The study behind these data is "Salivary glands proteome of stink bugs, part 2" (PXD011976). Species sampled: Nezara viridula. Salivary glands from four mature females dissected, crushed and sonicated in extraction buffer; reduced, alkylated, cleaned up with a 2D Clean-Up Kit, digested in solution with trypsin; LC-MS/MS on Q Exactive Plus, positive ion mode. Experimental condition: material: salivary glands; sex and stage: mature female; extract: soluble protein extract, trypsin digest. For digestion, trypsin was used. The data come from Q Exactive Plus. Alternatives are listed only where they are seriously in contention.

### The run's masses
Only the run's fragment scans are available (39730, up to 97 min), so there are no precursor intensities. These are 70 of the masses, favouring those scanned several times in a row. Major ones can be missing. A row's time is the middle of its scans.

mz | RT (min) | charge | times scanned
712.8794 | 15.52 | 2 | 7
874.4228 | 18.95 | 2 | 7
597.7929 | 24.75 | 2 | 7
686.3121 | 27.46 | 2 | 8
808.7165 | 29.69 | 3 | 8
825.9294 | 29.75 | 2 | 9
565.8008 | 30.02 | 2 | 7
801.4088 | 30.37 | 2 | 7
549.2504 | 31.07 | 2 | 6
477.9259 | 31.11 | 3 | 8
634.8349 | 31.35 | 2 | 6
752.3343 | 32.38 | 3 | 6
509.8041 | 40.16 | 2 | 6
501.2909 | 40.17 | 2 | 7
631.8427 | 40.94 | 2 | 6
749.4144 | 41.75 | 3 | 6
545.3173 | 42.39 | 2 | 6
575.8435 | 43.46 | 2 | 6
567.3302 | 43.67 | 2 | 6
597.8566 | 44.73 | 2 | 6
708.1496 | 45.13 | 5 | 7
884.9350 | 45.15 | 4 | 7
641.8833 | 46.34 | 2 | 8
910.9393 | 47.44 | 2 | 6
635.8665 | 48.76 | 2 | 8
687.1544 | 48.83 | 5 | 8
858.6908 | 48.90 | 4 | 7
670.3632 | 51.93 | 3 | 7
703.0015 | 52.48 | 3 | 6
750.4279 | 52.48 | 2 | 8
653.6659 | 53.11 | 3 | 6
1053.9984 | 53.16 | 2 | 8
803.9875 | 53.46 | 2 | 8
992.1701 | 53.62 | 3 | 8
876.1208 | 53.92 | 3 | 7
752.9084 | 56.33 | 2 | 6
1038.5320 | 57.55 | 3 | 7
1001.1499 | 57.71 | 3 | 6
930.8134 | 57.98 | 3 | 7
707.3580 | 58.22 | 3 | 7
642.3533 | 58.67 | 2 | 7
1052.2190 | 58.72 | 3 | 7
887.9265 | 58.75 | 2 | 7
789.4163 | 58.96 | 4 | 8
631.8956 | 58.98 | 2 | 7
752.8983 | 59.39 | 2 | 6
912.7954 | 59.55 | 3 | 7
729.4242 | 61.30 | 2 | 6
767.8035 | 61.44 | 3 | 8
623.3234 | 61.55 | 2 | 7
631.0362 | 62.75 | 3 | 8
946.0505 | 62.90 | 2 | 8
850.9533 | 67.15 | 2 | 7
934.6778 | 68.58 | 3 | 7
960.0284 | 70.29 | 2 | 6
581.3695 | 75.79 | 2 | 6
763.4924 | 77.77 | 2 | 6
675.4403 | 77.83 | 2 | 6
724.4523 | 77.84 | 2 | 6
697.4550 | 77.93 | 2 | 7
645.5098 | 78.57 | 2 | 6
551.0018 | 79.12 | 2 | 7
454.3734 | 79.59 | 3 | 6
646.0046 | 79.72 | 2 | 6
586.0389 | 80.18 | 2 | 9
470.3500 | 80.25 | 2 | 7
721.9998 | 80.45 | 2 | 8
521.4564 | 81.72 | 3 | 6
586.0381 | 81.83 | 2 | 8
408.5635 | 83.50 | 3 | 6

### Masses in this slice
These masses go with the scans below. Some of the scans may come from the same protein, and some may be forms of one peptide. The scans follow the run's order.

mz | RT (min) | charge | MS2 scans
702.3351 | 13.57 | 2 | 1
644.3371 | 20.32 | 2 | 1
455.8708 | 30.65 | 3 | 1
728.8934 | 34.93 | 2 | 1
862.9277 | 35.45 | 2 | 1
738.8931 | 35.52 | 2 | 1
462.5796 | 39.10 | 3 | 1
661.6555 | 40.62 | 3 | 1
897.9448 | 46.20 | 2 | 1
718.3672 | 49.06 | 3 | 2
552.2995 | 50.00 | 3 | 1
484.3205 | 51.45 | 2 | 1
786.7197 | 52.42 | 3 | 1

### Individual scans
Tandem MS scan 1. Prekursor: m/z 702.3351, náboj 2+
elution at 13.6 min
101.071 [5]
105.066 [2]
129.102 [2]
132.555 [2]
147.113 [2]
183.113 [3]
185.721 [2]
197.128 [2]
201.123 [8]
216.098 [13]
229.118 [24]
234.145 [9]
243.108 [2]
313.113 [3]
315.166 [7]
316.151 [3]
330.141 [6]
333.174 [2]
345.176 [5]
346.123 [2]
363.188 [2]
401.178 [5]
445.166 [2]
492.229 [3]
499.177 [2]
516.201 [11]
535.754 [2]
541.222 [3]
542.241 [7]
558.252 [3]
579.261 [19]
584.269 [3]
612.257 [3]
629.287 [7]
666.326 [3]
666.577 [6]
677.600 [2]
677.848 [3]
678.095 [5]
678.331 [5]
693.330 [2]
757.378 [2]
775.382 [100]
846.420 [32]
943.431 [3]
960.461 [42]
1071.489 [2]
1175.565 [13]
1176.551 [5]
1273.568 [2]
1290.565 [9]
Candidate sequences: {"IDSQNAPVSEESK": "almost certain"}
From: ubiquitinyl hydrolase 1 (NEZAVI_LOCUS15261, A0A9P0HT82)
Fragment annotation: 101.07: imm. Q | 129.10: y1-H2O | 147.11: y1 | 197.13: internal-PV | 201.12: a2 | 216.10: internal-SQ | 229.12: b2 | 234.15: y2 | 243.11: internal-QN | 316.15: b3 | 330.14: internal-SQN | 345.18: y3-H2O | 346.12: internal-SEE | 363.19: y3 | 401.18: internal-SQNA | 445.17: internal-DSQN | 492.23: y4 | 535.75: y10-H2O²⁺ | 541.22: b5-NH3 | 542.24: internal-PVSEE | 558.25: b5 | 579.26: y5 | 612.26: b6-NH3 | 629.29: b6 | 678.33: y6 | 693.33: p-H2O²⁺ | 757.38: y7-H2O | 775.38: y7 | 846.42: y8 | 943.43: y9-NH3 | 960.46: y9 | 1071.49: y10-NH3

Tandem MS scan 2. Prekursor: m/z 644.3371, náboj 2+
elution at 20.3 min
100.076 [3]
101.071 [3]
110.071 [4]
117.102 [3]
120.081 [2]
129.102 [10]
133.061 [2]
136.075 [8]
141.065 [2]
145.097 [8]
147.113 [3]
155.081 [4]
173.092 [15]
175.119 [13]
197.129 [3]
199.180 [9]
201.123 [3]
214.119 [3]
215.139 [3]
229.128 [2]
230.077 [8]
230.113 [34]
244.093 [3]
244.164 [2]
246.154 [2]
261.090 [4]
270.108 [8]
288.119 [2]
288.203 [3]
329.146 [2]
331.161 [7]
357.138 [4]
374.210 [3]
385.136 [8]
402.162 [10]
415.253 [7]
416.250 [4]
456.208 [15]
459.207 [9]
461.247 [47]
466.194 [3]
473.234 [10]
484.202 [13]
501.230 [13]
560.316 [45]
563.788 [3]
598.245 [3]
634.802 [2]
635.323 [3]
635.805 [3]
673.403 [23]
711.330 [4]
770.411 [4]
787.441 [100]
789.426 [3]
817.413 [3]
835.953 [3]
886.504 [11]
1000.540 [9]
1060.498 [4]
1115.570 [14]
Candidate sequences: {"ATDNVNLVSQAR": "almost certain"}
From: ubiquitinyl hydrolase 1 (NEZAVI_LOCUS15261, A0A9P0HT82)
Fragment annotation: 101.07: imm. Q | 145.10: a2 | 155.08: b2-H2O | 173.09: b2 | 175.12: y1 | 214.12: internal-NV | 229.13: y2-NH3 | 230.08: internal-DN | 246.15: y2 | 270.11: b3-H2O | 288.12: b3 | 329.15: internal-DNV | 374.21: y3 | 385.14: b4-NH3 | 402.16: b4 | 461.25: y4 | 473.23: a5 | 484.20: b5-NH3 | 501.23: b5 | 560.32: y5 | 598.25: b6-NH3 | 635.32: p-H2O²⁺ | 673.40: y6 | 711.33: b7-NH3 | 770.41: y7-NH3 | 787.44: y7 | 886.50: y8 | 1000.54: y9 | 1115.57: y10

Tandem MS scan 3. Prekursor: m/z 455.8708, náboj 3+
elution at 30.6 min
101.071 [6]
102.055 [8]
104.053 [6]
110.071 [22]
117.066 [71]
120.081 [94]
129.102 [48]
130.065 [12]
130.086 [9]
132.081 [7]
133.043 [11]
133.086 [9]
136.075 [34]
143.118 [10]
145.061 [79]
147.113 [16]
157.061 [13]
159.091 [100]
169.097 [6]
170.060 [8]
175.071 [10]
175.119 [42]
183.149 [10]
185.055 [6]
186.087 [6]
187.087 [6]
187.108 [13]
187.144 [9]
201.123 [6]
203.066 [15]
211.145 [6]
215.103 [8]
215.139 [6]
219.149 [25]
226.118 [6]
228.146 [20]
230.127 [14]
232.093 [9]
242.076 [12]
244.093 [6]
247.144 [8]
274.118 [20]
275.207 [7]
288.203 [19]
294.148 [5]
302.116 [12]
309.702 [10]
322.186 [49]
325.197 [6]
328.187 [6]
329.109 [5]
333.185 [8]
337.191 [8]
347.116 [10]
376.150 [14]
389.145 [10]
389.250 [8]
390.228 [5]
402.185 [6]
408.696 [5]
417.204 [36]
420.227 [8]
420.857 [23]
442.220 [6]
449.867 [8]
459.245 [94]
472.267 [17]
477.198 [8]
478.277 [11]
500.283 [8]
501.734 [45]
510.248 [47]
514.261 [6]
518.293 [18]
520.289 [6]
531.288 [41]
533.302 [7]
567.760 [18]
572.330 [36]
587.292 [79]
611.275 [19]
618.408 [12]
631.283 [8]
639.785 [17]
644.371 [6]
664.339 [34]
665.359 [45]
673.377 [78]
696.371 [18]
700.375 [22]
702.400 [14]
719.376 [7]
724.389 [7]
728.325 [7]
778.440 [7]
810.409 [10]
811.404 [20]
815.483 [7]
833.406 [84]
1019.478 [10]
Candidate sequences: {"SGSDWC[Carbamidomethyl]TIHFR": "almost certain"}
From: Prolyl endopeptidase (NEZAVI_LOCUS13936, A0A9P0HPH2)
Fragment annotation: 110.07: imm. H | 117.07: a2 | 120.08: imm. F | 133.04: imm. C(cam) | 145.06: b2 | 159.09: imm. W | 175.07: internal-SD-CO | 175.12: y1 | 185.06: internal-SD-H2O | 187.14: internal-TI-CO | 203.07: internal-SD | 215.14: internal-TI | 230.13: y3²⁺ | 232.09: b3 | 322.19: y2 | 328.19: y5-H2O²⁺ | 329.11: b4-H2O | 337.19: y5²⁺ | 347.12: b4 | 389.15: internal-SDW | 408.70: y6-NH3²⁺ | 417.20: y6²⁺ | 442.22: y3-NH3 | 449.87: p-H2O³⁺ | 459.25: y3 | 501.73: y7-NH3²⁺ | 510.25: y7²⁺ | 567.76: y8²⁺ | 572.33: y4 | 611.28: y9²⁺ | 639.79: y10²⁺ | 673.38: y5 | 833.41: y6 | 1019.48: y7

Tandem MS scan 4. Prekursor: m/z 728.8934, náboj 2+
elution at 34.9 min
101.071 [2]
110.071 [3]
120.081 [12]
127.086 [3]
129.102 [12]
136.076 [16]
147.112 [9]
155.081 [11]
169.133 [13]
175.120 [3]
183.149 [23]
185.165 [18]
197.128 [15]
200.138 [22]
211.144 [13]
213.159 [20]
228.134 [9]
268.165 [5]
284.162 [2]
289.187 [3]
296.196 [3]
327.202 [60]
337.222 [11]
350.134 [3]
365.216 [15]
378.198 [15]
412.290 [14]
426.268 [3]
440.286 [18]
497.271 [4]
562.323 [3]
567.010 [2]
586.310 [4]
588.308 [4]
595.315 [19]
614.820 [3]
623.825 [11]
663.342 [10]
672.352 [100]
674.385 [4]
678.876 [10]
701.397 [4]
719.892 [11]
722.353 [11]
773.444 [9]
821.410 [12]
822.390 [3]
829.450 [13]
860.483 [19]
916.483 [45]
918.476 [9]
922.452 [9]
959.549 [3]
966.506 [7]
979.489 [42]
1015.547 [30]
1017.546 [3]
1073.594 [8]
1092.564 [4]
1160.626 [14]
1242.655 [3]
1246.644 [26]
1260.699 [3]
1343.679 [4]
Candidate sequences: {"IPGPIGTVC[Carbamidomethyl]AISGSK": "almost certain"}
From: Prolyl endopeptidase (NEZAVI_LOCUS13936, A0A9P0HPH2)
Fragment annotation: 127.09: internal-PG-CO | 129.10: y1-H2O | 147.11: y1 | 155.08: internal-PG | 183.15: a2 | 211.14: b2 | 268.17: b3 | 337.22: a4 | 365.22: b4 | 378.20: y4 | 562.32: y6 | 586.31: y12-H2O²⁺ | 595.32: y12²⁺ | 614.82: y13-H2O²⁺ | 623.83: y13²⁺ | 663.34: y14-H2O²⁺ | 672.35: y14²⁺ | 719.89: p-H2O²⁺ | 722.35: y7 | 821.41: y8 | 922.45: y9 | 966.51: b10 | 979.49: y10 | 1092.56: y11 | 1246.64: y13 | 1343.68: y14
Further peaks fit a co-eluting peptide: IVNIVSGALNNAAAK (2+), giving 213.16: b2 | 289.19: y3 | 327.20: b3 | 440.29: b4 | 588.31: y6 | 701.40: y7 | 829.45: y9 | 916.48: y10 | 1015.55: y11

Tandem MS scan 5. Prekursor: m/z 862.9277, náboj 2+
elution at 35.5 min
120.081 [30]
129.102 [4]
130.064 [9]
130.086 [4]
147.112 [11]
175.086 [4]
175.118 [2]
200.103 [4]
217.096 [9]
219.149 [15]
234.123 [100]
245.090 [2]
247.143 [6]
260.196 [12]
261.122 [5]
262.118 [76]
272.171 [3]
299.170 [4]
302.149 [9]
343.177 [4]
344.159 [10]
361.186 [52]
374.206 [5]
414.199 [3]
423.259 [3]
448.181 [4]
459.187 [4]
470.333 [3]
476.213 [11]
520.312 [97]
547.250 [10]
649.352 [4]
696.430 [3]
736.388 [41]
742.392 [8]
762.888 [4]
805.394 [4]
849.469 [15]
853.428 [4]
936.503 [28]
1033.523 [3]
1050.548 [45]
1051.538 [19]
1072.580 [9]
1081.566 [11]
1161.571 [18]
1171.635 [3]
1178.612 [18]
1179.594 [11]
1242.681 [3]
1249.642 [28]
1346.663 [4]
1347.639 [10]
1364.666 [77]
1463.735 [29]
Candidate sequences: {"NFVDAQNSISEPYLK": "almost certain"}
From: Prolyl endopeptidase (NEZAVI_LOCUS13936, A0A9P0HPH2)
Fragment annotation: 120.08: imm. F | 129.10: y1-H2O | 130.09: y1-NH3 | 147.11: y1 | 200.10: internal-AQ | 219.15: internal-FV-CO | 234.12: a2 | 245.09: b2-NH3 | 247.14: internal-FV | 260.20: y2 | 261.12: internal-PY | 262.12: b2 | 343.18: b3-H2O | 344.16: b3-NH3 | 361.19: b3 | 374.21: internal-PYL | 414.20: internal-VDAQ | 423.26: y3 | 459.19: b4-NH3 | 476.21: b4 | 520.31: y4 | 547.25: b5 | 649.35: y5 | 736.39: y6 | 849.47: y7 | 936.50: y8 | 1033.52: y9-NH3 | 1050.55: y9 | 1161.57: y10-NH3 | 1178.61: y10 | 1249.64: y11 | 1346.66: y12-H2O | 1347.64: y12-NH3 | 1364.67: y12 | 1463.74: y13

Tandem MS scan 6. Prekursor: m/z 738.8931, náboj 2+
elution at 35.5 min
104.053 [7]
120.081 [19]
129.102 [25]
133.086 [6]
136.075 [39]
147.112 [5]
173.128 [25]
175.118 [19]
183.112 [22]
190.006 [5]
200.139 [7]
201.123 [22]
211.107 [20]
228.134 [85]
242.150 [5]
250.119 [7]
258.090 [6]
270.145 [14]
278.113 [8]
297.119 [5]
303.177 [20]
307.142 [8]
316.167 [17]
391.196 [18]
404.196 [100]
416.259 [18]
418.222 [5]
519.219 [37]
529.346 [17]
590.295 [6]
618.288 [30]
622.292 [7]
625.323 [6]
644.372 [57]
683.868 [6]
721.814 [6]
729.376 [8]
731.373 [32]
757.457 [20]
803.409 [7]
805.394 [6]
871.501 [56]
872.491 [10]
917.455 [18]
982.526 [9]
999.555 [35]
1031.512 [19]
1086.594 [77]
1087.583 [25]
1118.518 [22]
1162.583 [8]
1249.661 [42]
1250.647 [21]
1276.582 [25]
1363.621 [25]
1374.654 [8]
Candidate sequences: {"LNYSQNIDLLQR": "almost certain"}
From: ubiquitinyl hydrolase 1 (NEZAVI_LOCUS15261, A0A9P0HT82)
Fragment annotation: 136.08: imm. Y | 175.12: y1 | 200.14: a2 | 211.11: b2-NH3 | 228.13: b2 | 242.15: internal-LQ | 250.12: internal-NY-CO | 278.11: internal-NY | 303.18: y2 | 391.20: b3 | 416.26: y3 | 529.35: y4 | 625.32: y10²⁺ | 644.37: y5 | 757.46: y6 | 871.50: y7 | 982.53: y8-NH3 | 999.56: y8 | 1086.59: y9 | 1249.66: y10

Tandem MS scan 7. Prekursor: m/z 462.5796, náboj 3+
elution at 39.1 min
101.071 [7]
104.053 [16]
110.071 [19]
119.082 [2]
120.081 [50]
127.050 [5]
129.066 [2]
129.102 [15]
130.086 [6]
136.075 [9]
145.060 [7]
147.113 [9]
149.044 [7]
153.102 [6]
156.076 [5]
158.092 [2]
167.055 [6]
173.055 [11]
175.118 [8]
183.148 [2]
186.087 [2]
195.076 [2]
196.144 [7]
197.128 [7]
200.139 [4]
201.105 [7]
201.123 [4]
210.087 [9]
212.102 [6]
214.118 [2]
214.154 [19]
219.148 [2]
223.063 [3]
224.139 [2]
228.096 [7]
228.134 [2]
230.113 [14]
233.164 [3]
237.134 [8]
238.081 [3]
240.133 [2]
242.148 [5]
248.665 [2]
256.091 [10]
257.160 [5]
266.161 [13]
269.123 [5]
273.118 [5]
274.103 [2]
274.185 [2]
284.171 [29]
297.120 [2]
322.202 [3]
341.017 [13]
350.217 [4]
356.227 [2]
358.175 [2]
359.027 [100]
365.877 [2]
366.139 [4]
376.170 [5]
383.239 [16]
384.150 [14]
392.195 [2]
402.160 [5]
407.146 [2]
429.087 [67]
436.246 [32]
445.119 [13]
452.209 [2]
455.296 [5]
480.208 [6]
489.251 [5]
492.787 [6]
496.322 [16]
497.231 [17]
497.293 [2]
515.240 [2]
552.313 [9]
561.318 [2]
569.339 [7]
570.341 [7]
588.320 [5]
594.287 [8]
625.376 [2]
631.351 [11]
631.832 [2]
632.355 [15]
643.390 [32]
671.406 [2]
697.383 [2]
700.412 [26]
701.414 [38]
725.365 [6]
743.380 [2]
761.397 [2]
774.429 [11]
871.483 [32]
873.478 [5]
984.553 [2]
Candidate sequences: {"DGTQIPMFLVHK": "almost certain"}
From: Prolyl endopeptidase (NEZAVI_LOCUS13936, A0A9P0HPH2)
Fragment annotation: 101.07: imm. Q | 104.05: imm. M | 110.07: imm. H | 120.08: imm. F | 129.10: y1-H2O | 130.09: y1-NH3 | 145.06: a2 | 147.11: y1 | 173.06: b2 | 248.67: y4²⁺ | 256.09: b3-H2O | 266.16: y2-H2O | 274.10: b3 | 284.17: y2 | 322.20: y5²⁺ | 350.22: internal-LVH | 376.17: internal-PMF | 383.24: y3 | 384.15: b4-H2O | 402.16: b4 | 436.25: y7²⁺ | 489.25: internal-IPMF | 492.79: y8²⁺ | 496.32: y4 | 497.23: b5-H2O | 515.24: b5 | 588.32: internal-PMFLV | 594.29: b6-H2O | 643.39: y5 | 774.43: y6 | 871.48: y7

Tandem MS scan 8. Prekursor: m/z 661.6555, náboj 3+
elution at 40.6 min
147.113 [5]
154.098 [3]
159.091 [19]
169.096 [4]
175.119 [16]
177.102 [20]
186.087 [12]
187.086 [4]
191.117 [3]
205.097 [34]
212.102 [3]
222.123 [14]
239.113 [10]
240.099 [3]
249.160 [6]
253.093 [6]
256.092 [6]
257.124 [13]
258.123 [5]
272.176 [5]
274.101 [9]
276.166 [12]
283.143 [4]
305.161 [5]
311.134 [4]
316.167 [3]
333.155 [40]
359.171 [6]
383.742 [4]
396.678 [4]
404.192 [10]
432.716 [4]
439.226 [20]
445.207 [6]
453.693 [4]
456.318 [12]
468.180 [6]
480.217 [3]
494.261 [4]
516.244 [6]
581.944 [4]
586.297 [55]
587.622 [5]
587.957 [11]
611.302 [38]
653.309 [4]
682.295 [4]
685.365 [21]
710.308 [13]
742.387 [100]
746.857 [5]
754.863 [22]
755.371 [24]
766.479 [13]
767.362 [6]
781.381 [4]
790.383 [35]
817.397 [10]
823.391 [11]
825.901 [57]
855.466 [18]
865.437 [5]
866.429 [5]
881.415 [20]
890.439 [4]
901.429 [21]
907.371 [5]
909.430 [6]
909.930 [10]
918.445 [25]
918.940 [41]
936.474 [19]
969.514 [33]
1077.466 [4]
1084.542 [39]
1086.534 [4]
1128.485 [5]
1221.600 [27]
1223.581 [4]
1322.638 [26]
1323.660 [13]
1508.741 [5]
Candidate sequences: {"FGQAAWTHDNIGVFYTR": "almost certain"}
From: Prolyl endopeptidase (NEZAVI_LOCUS13936, A0A9P0HPH2)
Fragment annotation: 159.09: imm. W | 175.12: y1 | 177.10: a2 | 186.09: internal-GQ | 187.09: b2-H2O | 205.10: b2 | 239.11: internal-TH | 253.09: internal-HD | 257.12: internal-GQA | 258.12: internal-AW | 276.17: y2 | 305.16: a3 | 333.16: b3 | 359.17: internal-AWT | 404.19: b4 | 439.23: y3 | 468.18: internal-THDN | 480.22: internal-HDNI | 586.30: y4 | 611.30: y10²⁺ | 653.31: y11-NH3²⁺ | 685.37: y5 | 742.39: y6 | 754.86: y12²⁺ | 755.37: y12²⁺ iso1 | 781.38: y13-H2O²⁺ | 790.38: y13²⁺ | 817.40: y14-NH3²⁺ | 825.90: y14²⁺ | 855.47: y7 | 909.43: y16-H2O²⁺ | 909.93: y16-NH3²⁺ | 918.45: y16²⁺ | 918.94: y16²⁺ iso1 | 969.51: y8 | 1084.54: y9 | 1128.49: b10 | 1221.60: y10 | 1322.64: y11

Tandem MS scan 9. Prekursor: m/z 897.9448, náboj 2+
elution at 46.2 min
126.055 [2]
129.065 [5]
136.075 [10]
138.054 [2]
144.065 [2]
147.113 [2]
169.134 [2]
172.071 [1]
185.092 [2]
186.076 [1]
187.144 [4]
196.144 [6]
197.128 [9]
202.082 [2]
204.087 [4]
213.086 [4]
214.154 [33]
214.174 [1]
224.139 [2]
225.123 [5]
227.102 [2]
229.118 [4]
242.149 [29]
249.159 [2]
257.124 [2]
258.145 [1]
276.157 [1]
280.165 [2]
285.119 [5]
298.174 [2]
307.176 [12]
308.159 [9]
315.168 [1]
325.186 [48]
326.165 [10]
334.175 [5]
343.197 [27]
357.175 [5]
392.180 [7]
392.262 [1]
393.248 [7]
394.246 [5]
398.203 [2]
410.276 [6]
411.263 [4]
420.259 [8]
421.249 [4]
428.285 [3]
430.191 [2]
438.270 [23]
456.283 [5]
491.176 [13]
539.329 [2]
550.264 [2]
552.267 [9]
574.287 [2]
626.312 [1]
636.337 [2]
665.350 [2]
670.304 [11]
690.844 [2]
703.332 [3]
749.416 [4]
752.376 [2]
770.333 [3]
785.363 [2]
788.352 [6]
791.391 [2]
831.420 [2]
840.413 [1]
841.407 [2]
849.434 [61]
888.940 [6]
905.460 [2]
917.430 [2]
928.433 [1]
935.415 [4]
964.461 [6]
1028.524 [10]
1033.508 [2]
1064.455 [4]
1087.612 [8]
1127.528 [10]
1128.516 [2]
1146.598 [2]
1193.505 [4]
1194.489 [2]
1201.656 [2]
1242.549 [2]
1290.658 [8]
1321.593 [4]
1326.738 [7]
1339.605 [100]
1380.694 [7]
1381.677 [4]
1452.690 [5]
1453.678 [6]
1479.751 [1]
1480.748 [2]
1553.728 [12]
Candidate sequences: {"QITIPDYDPSIFEEK": "almost certain"}
From: Prolyl endopeptidase (NEZAVI_LOCUS13936, A0A9P0HPH2)
Fragment annotation: 136.08: imm. Y | 147.11: y1 | 185.09: internal-PS | 213.09: internal-PD | 214.15: a2 | 224.14: b2-H2O | 225.12: b2-NH3 | 242.15: b2 | 258.15: y2-H2O | 276.16: y2 | 280.17: internal-PSI-H2O | 298.17: internal-PSI | 325.19: b3-H2O | 343.20: b3 | 428.29: a4 | 438.27: b4-H2O | 456.28: b4 | 491.18: internal-PDYD | 552.27: y4 | 574.29: internal-PSIFE | 665.35: y5 | 670.30: y11²⁺ | 703.33: internal-PSIFEE | 752.38: y6 | 831.42: b7 | 849.43: y7 | 888.94: p-H2O²⁺ | 928.43: b8-H2O | 964.46: y8 | 1127.53: y9 | 1242.55: y10 | 1321.59: y11-H2O | 1339.61: y11 | 1452.69: y12 | 1553.73: y13

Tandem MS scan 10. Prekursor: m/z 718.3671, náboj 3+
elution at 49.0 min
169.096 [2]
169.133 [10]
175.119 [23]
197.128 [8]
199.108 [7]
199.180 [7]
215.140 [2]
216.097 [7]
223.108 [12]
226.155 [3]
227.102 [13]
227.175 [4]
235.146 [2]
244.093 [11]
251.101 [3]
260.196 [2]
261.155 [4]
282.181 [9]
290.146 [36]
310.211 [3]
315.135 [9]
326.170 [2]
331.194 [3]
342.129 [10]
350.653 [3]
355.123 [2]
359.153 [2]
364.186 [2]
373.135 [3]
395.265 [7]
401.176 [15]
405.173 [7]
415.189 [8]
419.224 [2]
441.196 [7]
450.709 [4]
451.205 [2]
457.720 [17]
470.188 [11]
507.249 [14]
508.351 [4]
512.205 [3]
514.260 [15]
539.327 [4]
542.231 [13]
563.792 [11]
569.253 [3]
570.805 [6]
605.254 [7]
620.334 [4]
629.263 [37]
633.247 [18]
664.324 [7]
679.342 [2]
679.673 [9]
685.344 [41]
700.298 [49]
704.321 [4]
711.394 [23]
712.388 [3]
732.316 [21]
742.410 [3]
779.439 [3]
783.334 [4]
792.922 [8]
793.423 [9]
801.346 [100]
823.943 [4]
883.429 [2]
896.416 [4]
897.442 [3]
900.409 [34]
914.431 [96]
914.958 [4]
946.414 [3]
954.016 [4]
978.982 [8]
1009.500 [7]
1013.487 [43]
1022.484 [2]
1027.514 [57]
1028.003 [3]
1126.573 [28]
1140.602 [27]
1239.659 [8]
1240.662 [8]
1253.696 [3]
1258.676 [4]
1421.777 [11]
Candidate sequences: {"VPEDQYPALLLLTASHDDR": "highly likely", "PVEDQYPALLLLTASHDDR": "less likely"}
Two adjacent residues could be the other way round.
From: Prolyl endopeptidase (NEZAVI_LOCUS13936, A0A9P0HPH2)
Fragment annotation for the first candidate: 169.10: internal-PA | 169.13: a2 | 175.12: y1 | 197.13: b2 | 199.11: internal-PE-CO | 199.18: internal-LL-CO | 215.14: internal-LT | 216.10: internal-DQ-CO | 227.10: internal-PE | 227.18: internal-LL | 244.09: internal-DQ | 282.18: internal-PAL | 290.15: y2 | 315.14: y5²⁺ | 326.17: b3 | 342.13: internal-PED | 350.65: y6²⁺ | 355.12: internal-EDQ-H2O | 373.14: internal-EDQ | 395.27: internal-PALL | 401.18: y7²⁺ | 405.17: y3 | 441.20: b4 | 457.72: y8²⁺ | 470.19: internal-PEDQ | 508.35: internal-PALLL | 514.26: y9²⁺ | 542.23: y4 | 569.25: b5 | 570.81: y10²⁺ | 629.26: y5 | 633.25: internal-PEDQY | 685.34: y18³⁺ | 700.30: y6 | 704.32: a6 | 711.39: y13²⁺ | 732.32: b6 | 783.33: y7-H2O | 792.92: y14²⁺ | 793.42: y14²⁺ iso1 | 801.35: y7 | 896.42: y8-H2O | 900.41: b8 | 914.43: y8 | 978.98: y17²⁺ | 1009.50: y9-H2O | 1013.49: b9 | 1027.51: y9 | 1126.57: b10 | 1140.60: y10 | 1239.66: b11 | 1240.66: b11 iso1 | 1253.70: y11 | 1421.78: y13

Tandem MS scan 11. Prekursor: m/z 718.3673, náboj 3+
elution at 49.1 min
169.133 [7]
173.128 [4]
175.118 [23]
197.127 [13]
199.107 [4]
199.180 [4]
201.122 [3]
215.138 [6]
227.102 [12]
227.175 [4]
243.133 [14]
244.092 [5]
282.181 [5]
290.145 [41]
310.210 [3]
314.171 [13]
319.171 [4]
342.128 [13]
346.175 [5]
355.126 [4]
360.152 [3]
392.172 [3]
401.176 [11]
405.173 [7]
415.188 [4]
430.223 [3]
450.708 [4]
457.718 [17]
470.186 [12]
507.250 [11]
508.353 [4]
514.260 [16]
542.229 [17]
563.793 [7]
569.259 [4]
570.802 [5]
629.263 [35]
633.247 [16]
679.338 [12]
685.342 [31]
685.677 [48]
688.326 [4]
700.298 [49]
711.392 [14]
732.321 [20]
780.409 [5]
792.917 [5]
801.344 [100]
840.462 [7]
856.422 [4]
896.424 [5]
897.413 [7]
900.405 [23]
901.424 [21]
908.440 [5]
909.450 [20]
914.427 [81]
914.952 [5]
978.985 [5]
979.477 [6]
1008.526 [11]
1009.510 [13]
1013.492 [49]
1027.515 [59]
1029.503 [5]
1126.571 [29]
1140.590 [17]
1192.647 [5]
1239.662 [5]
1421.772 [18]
Same precursor as scan 10 and at about the same time. Recurring here: scan 10's y9²⁺, y10, y10²⁺, y13, y13²⁺, y14²⁺, y17²⁺ and y18³⁺.
Candidate sequences: {"VPEDQYPALLLLTASHDDR": "highly likely"}
From: Prolyl endopeptidase (NEZAVI_LOCUS13936, A0A9P0HPH2)
Fragment annotation: 169.13: a2 | 175.12: y1 | 197.13: b2 | 199.11: internal-PE-CO | 199.18: internal-LL-CO | 215.14: internal-LT | 227.10: internal-PE | 227.18: internal-LL | 244.09: internal-DQ | 282.18: internal-PAL | 290.15: y2 | 342.13: internal-PED | 392.17: y7-H2O²⁺ | 401.18: y7²⁺ | 405.17: y3 | 457.72: y8²⁺ | 470.19: internal-PEDQ | 514.26: y9²⁺ | 542.23: y4 | 569.26: b5 | 570.80: y10²⁺ | 629.26: y5 | 633.25: internal-PEDQY | 685.34: y18³⁺ | 685.68: y18³⁺ iso1 | 700.30: y6 | 711.39: y13²⁺ | 732.32: b6 | 792.92: y14²⁺ | 801.34: y7 | 896.42: y8-H2O | 897.41: y8-NH3 | 900.41: b8 | 914.43: y8 | 978.99: y17²⁺ | 1009.51: y9-H2O | 1013.49: b9 | 1027.52: y9 | 1126.57: b10 | 1140.59: y10 | 1239.66: b11 | 1421.77: y13

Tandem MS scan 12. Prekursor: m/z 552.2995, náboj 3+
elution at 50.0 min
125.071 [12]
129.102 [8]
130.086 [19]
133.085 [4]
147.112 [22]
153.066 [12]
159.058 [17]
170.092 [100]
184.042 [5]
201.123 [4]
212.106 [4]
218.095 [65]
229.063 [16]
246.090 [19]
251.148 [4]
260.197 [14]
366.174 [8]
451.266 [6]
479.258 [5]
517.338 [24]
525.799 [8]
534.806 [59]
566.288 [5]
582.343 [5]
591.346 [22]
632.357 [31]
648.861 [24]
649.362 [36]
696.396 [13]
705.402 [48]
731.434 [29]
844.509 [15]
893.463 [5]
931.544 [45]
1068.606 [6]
Candidate sequences: {"NMLDIHSLVDGSLIK": "almost certain"}
From: Prolyl endopeptidase (NEZAVI_LOCUS13936, A0A9P0HPH2)
Fragment annotation: 129.10: y1-H2O | 130.09: y1-NH3 | 147.11: y1 | 201.12: internal-SL | 218.10: a2 | 229.06: b2-NH3 | 246.09: b2 | 251.15: internal-IH | 260.20: y2 | 366.17: internal-DIH | 451.27: internal-IHSL | 479.26: internal-LDIH | 517.34: y5 | 525.80: y10-H2O²⁺ | 534.81: y10²⁺ | 582.34: y11-H2O²⁺ | 591.35: y11²⁺ | 632.36: y6 | 648.86: y12²⁺ | 649.36: y12²⁺ iso1 | 696.40: y13-H2O²⁺ | 705.40: y13²⁺ | 731.43: y7 | 844.51: y8 | 931.54: y9 | 1068.61: y10

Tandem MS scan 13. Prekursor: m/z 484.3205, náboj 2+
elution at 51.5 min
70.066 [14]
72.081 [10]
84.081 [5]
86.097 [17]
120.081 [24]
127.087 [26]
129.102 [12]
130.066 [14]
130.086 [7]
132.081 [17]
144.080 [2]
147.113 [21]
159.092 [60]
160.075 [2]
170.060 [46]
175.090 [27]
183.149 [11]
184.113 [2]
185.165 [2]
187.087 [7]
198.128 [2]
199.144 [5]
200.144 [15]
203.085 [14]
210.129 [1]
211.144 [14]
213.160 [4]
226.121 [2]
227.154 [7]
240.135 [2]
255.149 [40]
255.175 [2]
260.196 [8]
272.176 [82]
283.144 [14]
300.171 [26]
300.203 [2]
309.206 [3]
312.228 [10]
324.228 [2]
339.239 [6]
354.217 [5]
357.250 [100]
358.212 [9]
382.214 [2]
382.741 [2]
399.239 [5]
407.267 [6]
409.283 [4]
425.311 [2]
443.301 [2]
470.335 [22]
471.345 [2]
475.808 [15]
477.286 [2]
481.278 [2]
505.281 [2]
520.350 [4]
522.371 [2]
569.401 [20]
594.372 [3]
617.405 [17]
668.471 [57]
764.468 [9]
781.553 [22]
Candidate sequences: {"WLVVLPLK": "almost certain"}
From: Prolyl endopeptidase (NEZAVI_LOCUS13936, A0A9P0HPH2)
Fragment annotation: 70.07: imm. P | 72.08: imm. V | 84.08: imm. K-NH3 | 86.10: imm. L/I | 129.10: y1-H2O | 130.09: y1-NH3 | 147.11: y1 | 159.09: imm. W | 183.15: internal-LP-CO | 185.17: internal-LV-CO | 199.14: internal-VV | 211.14: internal-LP | 213.16: internal-LV | 227.15: y4-NH3²⁺ | 260.20: y2 | 272.18: a2 | 300.17: b2 | 312.23: internal-LVV | 324.23: internal-LPL | 339.24: y3-H2O | 357.25: y3 | 399.24: b3 | 409.28: internal-VVLP | 425.31: internal-LVVL | 470.34: y4 | 475.81: p-NH3²⁺ | 569.40: y5 | 668.47: y6 | 781.55: y7

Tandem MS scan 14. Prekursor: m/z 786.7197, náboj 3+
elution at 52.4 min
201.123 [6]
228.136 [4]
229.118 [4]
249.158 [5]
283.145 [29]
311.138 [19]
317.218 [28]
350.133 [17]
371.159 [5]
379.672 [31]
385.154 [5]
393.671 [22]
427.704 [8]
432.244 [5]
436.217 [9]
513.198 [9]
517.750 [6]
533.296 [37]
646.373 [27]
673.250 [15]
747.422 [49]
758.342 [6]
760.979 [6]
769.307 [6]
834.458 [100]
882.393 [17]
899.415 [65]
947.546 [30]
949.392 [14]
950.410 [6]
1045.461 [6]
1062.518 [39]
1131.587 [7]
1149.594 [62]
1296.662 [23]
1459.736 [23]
Candidate sequences: {"FC[Carbamidomethyl]HNNLIYFSDLSTLTDGIK": "almost certain"}
From: Prolyl endopeptidase (NEZAVI_LOCUS13936, A0A9P0HPH2)
Fragment annotation: 201.12: internal-LS | 229.12: internal-DL | 283.15: internal-YF-CO | 311.14: internal-YF | 317.22: y3 | 350.13: internal-FSD | 385.15: b6-NH3²⁺ | 393.67: b6²⁺ | 432.24: y4 | 513.20: internal-YFSD | 533.30: y5 | 646.37: y6 | 673.25: b5 | 747.42: y7 | 769.31: b6-NH3 | 834.46: y8 | 882.39: b7-NH3 | 899.42: b7 | 947.55: y9 | 1045.46: b8-NH3 | 1131.59: y11-H2O | 1149.59: y11 | 1296.66: y12 | 1459.74: y13

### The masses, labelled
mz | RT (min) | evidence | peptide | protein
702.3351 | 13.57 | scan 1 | IDSQNAPVSEESK | ubiquitinyl hydrolase 1 (A0A9P0HT82)
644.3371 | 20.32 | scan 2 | ATDNVNLVSQAR | ubiquitinyl hydrolase 1 (A0A9P0HT82)
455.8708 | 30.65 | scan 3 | SGSDWC[Carbamidomethyl]TIHFR | Prolyl endopeptidase (A0A9P0HPH2)
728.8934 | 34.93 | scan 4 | IPGPIGTVC[Carbamidomethyl]AISGSK | Prolyl endopeptidase (A0A9P0HPH2)
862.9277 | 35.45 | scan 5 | NFVDAQNSISEPYLK | Prolyl endopeptidase (A0A9P0HPH2)
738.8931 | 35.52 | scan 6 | LNYSQNIDLLQR | ubiquitinyl hydrolase 1 (A0A9P0HT82)
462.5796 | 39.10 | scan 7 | DGTQIPMFLVHK | Prolyl endopeptidase (A0A9P0HPH2)
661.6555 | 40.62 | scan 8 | FGQAAWTHDNIGVFYTR | Prolyl endopeptidase (A0A9P0HPH2)
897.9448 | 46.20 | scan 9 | QITIPDYDPSIFEEK | Prolyl endopeptidase (A0A9P0HPH2)
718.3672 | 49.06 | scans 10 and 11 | VPEDQYPALLLLTASHDDR | Prolyl endopeptidase (A0A9P0HPH2)
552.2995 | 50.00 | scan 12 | NMLDIHSLVDGSLIK | Prolyl endopeptidase (A0A9P0HPH2)
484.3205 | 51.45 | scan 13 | WLVVLPLK | Prolyl endopeptidase (A0A9P0HPH2)
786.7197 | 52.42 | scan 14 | FC[Carbamidomethyl]HNNLIYFSDLSTLTDGIK | Prolyl endopeptidase (A0A9P0HPH2)

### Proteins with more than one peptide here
- Scans 1, 2 and 6: 3 peptides of ubiquitinyl hydrolase 1 (NEZAVI_LOCUS15261, A0A9P0HT82). These scans cover residues 74-85, 374-385 and 392-404 of its 605 residues.
- Scans 3, 4, 5, 7, 8, 9, 10, 11, 12, 13 and 14: 10 peptides of Prolyl endopeptidase (NEZAVI_LOCUS13936, A0A9P0HPH2). These scans cover residues 84-98, 189-199, 216-232, 288-315, 400-414, 416-430, 466-480, 488-499 and 664-682 of its 749 residues.